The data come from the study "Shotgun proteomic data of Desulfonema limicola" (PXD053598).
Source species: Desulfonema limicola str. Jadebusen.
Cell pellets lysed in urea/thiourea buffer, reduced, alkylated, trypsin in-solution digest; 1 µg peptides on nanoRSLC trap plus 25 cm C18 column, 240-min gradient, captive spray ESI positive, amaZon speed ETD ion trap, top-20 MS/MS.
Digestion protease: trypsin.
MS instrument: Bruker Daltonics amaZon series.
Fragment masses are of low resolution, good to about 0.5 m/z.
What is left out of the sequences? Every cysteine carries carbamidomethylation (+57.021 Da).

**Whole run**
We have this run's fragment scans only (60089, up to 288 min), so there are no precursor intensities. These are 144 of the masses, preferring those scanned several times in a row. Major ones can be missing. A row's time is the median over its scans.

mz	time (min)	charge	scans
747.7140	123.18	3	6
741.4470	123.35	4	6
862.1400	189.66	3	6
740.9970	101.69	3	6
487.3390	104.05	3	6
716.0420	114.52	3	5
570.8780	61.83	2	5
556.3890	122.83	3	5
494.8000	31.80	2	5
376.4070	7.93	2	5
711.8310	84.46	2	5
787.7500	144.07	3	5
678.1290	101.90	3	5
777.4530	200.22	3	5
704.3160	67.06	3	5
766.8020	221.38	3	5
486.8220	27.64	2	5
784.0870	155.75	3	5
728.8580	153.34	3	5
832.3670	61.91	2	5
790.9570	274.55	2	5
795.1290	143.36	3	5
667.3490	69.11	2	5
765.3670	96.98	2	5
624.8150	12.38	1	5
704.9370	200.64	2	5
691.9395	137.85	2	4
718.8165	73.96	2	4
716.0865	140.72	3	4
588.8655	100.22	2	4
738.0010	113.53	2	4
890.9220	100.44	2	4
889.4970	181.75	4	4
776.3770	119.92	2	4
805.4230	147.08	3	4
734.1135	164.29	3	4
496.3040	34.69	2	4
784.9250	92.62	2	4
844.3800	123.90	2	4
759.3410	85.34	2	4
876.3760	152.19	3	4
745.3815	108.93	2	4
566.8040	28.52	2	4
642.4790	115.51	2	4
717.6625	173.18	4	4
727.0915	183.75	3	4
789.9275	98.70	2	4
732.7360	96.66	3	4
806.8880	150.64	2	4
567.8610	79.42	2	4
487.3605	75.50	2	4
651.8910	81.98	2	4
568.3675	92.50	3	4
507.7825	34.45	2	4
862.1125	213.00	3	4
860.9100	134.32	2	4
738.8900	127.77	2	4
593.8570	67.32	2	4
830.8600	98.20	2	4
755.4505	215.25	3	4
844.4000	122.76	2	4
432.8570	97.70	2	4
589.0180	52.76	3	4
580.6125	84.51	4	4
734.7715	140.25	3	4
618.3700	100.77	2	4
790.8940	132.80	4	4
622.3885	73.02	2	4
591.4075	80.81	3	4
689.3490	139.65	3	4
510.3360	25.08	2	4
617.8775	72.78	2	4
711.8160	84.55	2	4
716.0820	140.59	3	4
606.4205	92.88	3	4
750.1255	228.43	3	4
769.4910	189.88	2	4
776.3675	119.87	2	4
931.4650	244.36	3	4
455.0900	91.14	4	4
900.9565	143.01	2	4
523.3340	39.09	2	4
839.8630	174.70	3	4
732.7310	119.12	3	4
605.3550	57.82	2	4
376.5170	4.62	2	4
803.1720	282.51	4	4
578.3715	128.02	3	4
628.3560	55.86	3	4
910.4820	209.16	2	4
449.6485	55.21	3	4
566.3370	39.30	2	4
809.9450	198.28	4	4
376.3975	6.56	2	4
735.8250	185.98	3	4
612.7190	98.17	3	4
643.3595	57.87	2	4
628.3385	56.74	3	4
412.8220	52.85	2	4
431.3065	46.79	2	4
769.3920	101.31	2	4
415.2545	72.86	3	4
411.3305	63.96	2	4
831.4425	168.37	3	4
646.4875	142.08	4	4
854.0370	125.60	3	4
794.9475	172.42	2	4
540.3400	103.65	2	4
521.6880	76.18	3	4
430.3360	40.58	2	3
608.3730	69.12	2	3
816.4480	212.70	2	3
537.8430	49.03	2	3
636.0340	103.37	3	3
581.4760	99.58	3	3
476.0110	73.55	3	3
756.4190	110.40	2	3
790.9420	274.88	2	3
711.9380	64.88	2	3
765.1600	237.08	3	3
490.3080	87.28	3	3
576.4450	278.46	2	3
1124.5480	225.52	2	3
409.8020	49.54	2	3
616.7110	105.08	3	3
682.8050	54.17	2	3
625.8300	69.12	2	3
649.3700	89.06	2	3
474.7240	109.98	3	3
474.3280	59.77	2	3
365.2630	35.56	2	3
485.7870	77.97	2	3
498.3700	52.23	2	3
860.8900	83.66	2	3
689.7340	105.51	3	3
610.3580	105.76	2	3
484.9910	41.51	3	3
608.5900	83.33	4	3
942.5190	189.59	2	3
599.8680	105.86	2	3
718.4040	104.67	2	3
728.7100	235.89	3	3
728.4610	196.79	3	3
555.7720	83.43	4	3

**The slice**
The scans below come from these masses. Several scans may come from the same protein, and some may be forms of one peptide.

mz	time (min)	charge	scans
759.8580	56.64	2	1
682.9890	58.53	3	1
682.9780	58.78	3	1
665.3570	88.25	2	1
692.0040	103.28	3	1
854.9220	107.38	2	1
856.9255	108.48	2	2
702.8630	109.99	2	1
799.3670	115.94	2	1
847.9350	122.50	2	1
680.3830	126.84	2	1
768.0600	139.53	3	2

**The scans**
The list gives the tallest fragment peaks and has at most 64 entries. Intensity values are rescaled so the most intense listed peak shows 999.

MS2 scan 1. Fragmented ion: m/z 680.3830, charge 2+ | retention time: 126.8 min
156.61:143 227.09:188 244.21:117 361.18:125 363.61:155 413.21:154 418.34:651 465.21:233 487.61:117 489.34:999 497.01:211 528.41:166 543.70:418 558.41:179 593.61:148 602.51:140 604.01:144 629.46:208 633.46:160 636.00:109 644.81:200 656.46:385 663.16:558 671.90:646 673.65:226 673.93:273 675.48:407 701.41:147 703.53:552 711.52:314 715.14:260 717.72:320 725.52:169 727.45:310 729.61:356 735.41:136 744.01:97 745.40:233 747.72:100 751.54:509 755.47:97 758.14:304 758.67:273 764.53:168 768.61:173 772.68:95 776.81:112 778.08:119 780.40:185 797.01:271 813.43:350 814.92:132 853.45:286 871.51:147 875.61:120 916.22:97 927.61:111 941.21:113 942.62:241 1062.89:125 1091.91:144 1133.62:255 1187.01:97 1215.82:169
Peak labels:
ion	m/z
y3	361.18
b4	413.21
y4	418.34
y5	489.34
y6	602.51
a6	629.46
y7	703.53
b8	871.51
b9	942.62
y11	1133.62
Possible sequences: {"LIADMLTIAGADR": "99%"}
Source protein: Ribose-phosphate pyrophosphokinase (prs, A0A975GFU8)

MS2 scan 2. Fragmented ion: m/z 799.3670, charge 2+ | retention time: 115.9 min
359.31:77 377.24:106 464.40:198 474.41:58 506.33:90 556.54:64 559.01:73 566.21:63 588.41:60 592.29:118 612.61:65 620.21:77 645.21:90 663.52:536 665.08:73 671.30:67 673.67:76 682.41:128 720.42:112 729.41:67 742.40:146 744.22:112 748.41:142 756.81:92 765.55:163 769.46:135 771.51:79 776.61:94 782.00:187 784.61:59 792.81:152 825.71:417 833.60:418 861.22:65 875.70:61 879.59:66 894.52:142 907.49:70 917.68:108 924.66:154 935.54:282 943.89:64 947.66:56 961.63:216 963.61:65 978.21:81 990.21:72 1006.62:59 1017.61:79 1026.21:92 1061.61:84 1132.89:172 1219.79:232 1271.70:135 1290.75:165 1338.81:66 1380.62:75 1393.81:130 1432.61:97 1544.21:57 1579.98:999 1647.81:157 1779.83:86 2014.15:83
Peak labels:
ion	m/z
y3-H2O	359.31
y3	377.24
y4	464.40
b5-NH3	506.33
y5	592.29
y6	663.52
b7	765.55
y7	776.61
y8	833.60
b9-H2O	917.68
b9	935.54
b10	1006.62
y11	1132.89
y12	1219.79
y13	1290.75
Possible sequences: {"FCASGLEGIAQSAMR": "99%"}
Source protein: 3-ketoacyl-CoA thiolase (Beta-ketothiolase) (Acetyl-CoA acyltransferase) (fadA, A0A975B5N8)

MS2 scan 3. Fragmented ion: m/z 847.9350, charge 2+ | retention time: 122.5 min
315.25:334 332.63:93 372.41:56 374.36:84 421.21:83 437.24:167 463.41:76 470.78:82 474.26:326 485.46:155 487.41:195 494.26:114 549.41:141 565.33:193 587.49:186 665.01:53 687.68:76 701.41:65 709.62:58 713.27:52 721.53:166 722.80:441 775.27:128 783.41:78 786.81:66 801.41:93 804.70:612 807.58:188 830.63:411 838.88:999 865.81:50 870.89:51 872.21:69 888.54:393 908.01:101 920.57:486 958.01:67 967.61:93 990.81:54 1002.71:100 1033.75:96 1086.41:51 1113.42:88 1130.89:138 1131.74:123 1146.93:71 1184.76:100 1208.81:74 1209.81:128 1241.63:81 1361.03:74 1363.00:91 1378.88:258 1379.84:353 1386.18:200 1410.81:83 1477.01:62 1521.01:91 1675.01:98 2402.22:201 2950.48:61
Peak labels:
ion	m/z
b4	421.21
y3	437.24
y4	494.26
b5	549.41
y5	565.33
b7	775.27
y7	807.58
precursor-H2O²⁺	838.88
b8	888.54
y8	920.57
b9	1002.71
y9	1033.75
b10-NH3	1113.42
b10	1130.89
b10+i	1131.74
y10	1146.93
b11-NH3	1184.76
b12-NH3	1241.63
b14	1521.01
Possible sequences: {"GYEAQLILNQAGFDR": "99%"}
Source protein: FAD/NAD(P)-binding domain-containing protein (dnl_04360, A0A975B3Q6)

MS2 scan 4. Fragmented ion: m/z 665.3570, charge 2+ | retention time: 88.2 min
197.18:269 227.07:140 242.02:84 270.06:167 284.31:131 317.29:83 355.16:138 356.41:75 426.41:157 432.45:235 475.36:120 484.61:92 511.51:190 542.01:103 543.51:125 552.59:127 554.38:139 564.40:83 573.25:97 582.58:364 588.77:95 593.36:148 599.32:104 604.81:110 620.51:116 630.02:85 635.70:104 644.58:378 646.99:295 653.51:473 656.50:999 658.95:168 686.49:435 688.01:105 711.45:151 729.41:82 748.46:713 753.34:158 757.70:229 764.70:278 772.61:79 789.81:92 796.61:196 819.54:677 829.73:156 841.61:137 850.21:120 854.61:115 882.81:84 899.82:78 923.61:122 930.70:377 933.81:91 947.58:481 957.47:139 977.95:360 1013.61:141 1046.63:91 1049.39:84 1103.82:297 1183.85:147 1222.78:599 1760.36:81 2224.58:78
Peak labels:
ion	m/z
b3	284.31
y3	317.29
y4	432.45
b5	511.51
y12-H2O²⁺	543.51
y12²⁺	552.59
b6-H2O	564.40
b6	582.58
y6	620.51
b7	653.51
precursor-H2O²⁺	656.50
y8	748.46
y9	819.54
b9	841.61
y10	947.58
b11	1013.61
y11	1046.63
y12	1103.82
b13	1183.85
Possible sequences: {"LLGVQAAGMGDVAK": "99%"}
Source protein: FAD/NAD(P)-binding domain-containing protein (dnl_04360, A0A975B3Q6)

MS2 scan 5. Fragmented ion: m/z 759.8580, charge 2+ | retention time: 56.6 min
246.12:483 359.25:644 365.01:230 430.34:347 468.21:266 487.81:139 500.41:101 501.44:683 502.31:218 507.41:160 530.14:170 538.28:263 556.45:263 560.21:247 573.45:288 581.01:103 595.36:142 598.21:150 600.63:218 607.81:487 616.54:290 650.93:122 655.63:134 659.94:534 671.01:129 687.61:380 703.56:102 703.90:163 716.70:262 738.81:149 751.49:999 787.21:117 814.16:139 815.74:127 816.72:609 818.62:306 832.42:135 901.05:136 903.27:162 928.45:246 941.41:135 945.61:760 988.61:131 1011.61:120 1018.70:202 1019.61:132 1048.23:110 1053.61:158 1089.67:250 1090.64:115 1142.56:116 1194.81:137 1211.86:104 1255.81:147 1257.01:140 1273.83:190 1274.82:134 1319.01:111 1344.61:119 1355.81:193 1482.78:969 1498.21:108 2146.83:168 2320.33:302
Peak labels:
ion	m/z
y2	246.12
b4 or y3	359.25
y4	430.34
y5	501.44
y5+i	502.31
b6-H2O	556.45
y11²⁺	581.01
y6	616.54
y13-H2O²⁺	650.93
y13²⁺	659.94
y7	687.61
b7 or y14²⁺	703.56
y8	816.72
b8	832.42
y9	945.61
b10	1018.70
b10+i	1019.61
b11	1089.67
b11+i	1090.64
b12-H2O or y11-H2O	1142.56
b13-H2O	1255.81
b13	1273.83
b13+i	1274.82
b14	1344.61
Possible sequences: {"ISASSQEEADAALAR": "99%"}
Source protein: Polyribonucleotide nucleotidyltransferase (pnp, A0A975GEX4)

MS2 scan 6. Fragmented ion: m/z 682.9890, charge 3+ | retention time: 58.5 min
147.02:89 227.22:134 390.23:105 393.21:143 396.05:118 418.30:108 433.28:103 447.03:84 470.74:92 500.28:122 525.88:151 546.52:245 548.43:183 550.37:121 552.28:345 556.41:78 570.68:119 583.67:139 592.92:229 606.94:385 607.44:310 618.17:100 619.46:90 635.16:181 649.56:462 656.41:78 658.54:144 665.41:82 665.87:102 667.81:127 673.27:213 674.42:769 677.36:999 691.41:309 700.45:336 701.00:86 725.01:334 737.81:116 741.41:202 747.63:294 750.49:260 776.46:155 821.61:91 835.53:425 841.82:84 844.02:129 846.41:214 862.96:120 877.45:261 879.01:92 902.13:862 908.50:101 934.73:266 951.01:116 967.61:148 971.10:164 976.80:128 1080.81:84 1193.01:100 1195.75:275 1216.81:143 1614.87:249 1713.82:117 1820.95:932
Peak labels:
ion	m/z
b2	227.22
y8²⁺	418.30
y5	433.28
y6	548.43
b10²⁺	606.94
y7	649.56
y12²⁺	667.81
precursor-H2O³⁺	677.36
y13²⁺	725.01
b12-H2O²⁺	741.41
b12²⁺	750.49
y8	835.53
y15²⁺	846.41
b15-H2O²⁺	862.96
y16-H2O²⁺	902.13
b17²⁺	951.01
y17²⁺	967.61
b13	1614.87
y16	1820.95
Possible sequences: {"IIENENHQAYWTDAGGTK": "99%"}
Source protein: Immunoglobulin-like fold-containing (dnl_07820, A0A975B4D1)

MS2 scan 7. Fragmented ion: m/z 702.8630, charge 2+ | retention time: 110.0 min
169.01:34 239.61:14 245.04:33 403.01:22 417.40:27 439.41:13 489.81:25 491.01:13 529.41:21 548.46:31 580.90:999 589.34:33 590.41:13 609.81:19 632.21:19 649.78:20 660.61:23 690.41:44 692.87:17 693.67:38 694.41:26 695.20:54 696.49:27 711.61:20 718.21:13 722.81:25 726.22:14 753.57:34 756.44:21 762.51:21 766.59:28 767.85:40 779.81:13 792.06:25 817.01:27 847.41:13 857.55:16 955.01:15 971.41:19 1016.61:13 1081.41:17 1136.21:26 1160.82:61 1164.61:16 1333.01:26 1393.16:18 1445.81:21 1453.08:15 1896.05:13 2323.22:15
Peak labels:
ion	m/z
y3	417.40
y4	548.46
y10²⁺	580.90
b7	756.44
y6	762.51
b8	857.55
y10	1160.82
Possible sequences: {"LMPDADITMIER": "85%"}
Source protein: FAD/NAD(P)-binding domain-containing protein (dnl_04360, A0A975B3Q6)

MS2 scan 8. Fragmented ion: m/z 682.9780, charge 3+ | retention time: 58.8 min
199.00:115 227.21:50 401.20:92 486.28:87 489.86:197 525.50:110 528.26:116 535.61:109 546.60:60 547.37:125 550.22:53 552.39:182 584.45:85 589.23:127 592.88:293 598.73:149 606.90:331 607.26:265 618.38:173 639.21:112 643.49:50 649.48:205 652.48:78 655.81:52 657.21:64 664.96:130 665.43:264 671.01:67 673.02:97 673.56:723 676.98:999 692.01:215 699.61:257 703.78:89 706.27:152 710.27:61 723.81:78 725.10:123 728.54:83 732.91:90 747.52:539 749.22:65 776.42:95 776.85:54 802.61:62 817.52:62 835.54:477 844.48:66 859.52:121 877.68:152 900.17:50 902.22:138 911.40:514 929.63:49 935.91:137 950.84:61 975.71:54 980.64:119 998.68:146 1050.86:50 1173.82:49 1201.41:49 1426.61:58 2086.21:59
Same precursor as scan 6 and at about the same time. The peaks in common include scan 6's b2, b10²⁺, y7, y8 and y13²⁺.
Peak labels:
ion	m/z
b2	227.21
b8²⁺	489.86
b9²⁺	525.50
y10²⁺	535.61
b10²⁺	606.90
y7	649.48
precursor-H2O³⁺	676.98
y13²⁺	725.10
y8-H2O	817.52
y8	835.54
y16-H2O²⁺	902.22
y9-H2O	980.64
y9	998.68
Possible sequences: {"IIENENHQAYWTDAGGTK": "90%"}
Source protein: Immunoglobulin-like fold-containing (dnl_07820, A0A975B4D1)

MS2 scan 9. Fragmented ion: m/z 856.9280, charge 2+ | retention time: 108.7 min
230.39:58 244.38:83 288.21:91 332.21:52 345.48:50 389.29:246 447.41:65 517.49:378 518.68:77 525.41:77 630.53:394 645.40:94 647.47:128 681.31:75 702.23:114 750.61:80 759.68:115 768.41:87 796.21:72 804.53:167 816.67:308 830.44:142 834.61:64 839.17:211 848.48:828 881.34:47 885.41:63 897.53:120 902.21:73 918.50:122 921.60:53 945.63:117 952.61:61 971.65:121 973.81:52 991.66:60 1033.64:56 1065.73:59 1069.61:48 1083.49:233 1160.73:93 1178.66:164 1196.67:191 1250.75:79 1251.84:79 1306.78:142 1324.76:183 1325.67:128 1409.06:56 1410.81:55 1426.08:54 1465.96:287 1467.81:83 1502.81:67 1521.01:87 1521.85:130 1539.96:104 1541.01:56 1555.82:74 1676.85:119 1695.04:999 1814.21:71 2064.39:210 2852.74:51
Peak labels:
ion	m/z
y2	288.21
b3-H2O	332.21
y3	389.29
y4	517.49
y4+i	518.68
y5	630.53
b6	681.31
b7-H2O	750.61
y6	759.68
b7	768.41
y7	816.67
b8	897.53
y8	945.63
b10-H2O	1065.73
b10	1083.49
b11-H2O	1178.66
b11	1196.67
y11	1250.75
b12-H2O	1306.78
b12	1324.76
b12+i	1325.67
b14-NH3	1521.85
Possible sequences: {"FTTLSMSEGEIQTIR": "99%"}
Source protein: Immunoglobulin-like fold-containing (dnl_07820, A0A975B4D1)

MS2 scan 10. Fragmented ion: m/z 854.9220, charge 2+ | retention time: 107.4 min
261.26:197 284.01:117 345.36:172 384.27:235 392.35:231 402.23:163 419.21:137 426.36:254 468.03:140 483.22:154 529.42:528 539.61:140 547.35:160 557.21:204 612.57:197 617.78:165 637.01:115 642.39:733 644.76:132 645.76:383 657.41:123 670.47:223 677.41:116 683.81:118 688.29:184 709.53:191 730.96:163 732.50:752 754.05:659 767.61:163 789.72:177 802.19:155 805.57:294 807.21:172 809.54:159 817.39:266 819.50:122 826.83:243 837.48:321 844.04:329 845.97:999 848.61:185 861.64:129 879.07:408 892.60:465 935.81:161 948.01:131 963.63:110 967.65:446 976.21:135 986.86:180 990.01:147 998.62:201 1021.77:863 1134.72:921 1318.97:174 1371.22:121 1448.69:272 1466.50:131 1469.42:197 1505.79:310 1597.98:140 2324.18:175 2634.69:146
Peak labels:
ion	m/z
y3	261.26
y4	392.35
b4-NH3	402.23
b4	419.21
y5	529.42
a6	547.35
y11²⁺	617.78
y12-H2O²⁺	637.01
y6	642.39
y12²⁺	645.76
b7-H2O	670.47
y14²⁺	754.05
y7	805.57
b8	817.39
y15²⁺	819.50
precursor-H2O²⁺	845.97
y8	892.60
y9	1021.77
y10	1134.72
b13	1448.69
b14	1505.79
Possible sequences: {"AMSEGVIESYIHMGGK": "99%"}
Source protein: Elongation factor Ts (tsf, A0A975BBU8)

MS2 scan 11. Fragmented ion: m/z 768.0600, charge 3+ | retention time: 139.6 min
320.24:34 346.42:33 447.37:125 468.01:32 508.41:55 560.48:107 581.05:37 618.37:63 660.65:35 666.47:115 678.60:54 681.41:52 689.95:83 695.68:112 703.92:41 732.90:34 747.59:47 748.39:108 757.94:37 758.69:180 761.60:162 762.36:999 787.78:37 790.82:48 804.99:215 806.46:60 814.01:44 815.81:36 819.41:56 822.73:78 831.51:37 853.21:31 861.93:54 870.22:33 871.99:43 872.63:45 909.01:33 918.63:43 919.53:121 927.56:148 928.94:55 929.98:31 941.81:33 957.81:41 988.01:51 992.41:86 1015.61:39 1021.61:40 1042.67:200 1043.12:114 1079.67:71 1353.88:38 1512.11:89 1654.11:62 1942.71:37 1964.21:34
Peak labels:
ion	m/z
b3	320.24
y4	447.37
y8²⁺	468.01
y5	560.48
y12²⁺	666.47
y18³⁺	695.68
y13²⁺	748.39
b13²⁺	758.69
precursor-H2O³⁺	762.36
y14²⁺	804.99
b14²⁺	822.73
b15²⁺	871.99
y16²⁺	918.63
b16-H2O²⁺	919.53
y17²⁺	992.41
b18²⁺	1021.61
y18²⁺	1042.67
Possible sequences: {"AFTFNINYPGDKFQVLSVNK": "99%"}
Source protein: Immunoglobulin-like fold-containing (dnl_07820, A0A975B4D1)

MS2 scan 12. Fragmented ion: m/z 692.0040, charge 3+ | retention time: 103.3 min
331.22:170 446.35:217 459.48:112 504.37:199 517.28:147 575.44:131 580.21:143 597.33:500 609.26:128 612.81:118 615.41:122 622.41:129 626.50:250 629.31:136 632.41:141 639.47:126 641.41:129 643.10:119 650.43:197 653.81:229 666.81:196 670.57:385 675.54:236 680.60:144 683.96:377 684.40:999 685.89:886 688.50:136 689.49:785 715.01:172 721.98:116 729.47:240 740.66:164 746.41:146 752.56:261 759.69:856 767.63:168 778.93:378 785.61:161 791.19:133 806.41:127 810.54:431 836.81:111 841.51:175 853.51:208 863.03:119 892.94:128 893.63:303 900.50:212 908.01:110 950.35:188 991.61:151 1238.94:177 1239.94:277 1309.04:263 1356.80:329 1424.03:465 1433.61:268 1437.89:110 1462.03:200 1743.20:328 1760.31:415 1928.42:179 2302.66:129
Peak labels:
ion	m/z
y3	331.22
y4	446.35
y5	517.28
y12²⁺	597.33
y6-NH3	615.41
b5-NH3	622.41
y6	632.41
b5	639.47
y13²⁺	653.81
b12-H2O²⁺	683.96
precursor-H2O³⁺	685.89
y7	689.49
b6	767.63
b14²⁺	778.93
b16-H2O²⁺	863.03
y9	893.63
b17²⁺	900.50
b18²⁺ or y10	950.35
b8-NH3	991.61
b16	1743.20
Possible sequences: {"KYVTFQIQDGGFGDADGVR via the M+1 peak": "98%"}
Source protein: Immunoglobulin-like fold-containing (dnl_07820, A0A975B4D1)

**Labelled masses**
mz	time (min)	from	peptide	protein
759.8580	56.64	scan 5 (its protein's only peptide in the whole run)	ISASSQEEADAALAR	pnp (rests on one peptide)
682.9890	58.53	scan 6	IIENENHQAYWTDAGGTK	Immunoglobulin-like fold-containing (A0A975B4D1)
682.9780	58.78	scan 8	IIENENHQAYWTDAGGTK	Immunoglobulin-like fold-containing (A0A975B4D1)
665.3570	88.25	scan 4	LLGVQAAGMGDVAK	FAD/NAD(P)-binding domain-containing protein (A0A975B3Q6)
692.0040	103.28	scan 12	KYVTFQIQDGGFGDADGVR via the M+1 peak	Immunoglobulin-like fold-containing (A0A975B4D1)
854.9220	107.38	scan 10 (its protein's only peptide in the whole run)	AMSEGVIESYIHMGGK	tsf (rests on one peptide)
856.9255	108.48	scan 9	FTTLSMSEGEIQTIR	Immunoglobulin-like fold-containing (A0A975B4D1)
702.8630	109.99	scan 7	LMPDADITMIER	FAD/NAD(P)-binding domain-containing protein (A0A975B3Q6)
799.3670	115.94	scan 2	FCASGLEGIAQSAMR	fadA
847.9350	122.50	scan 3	GYEAQLILNQAGFDR	FAD/NAD(P)-binding domain-containing protein (A0A975B3Q6)
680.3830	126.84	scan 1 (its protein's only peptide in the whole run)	LIADMLTIAGADR	prs (rests on one peptide)
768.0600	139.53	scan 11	AFTFNINYPGDKFQVLSVNK	Immunoglobulin-like fold-containing (A0A975B4D1)

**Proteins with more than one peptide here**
- Scans 3, 4 and 7: 3 peptides of FAD/NAD(P)-binding domain-containing protein (dnl_04360, A0A975B3Q6). These scans cover residues 26-37, 403-416 and 538-552 of its 572 residues.
- Scans 6, 8, 9, 11 and 12: 4 peptides of Immunoglobulin-like fold-containing (dnl_07820, A0A975B4D1). These scans cover residues 43-57, 70-89, 340-357 and 1045-1063 of its 1130 residues.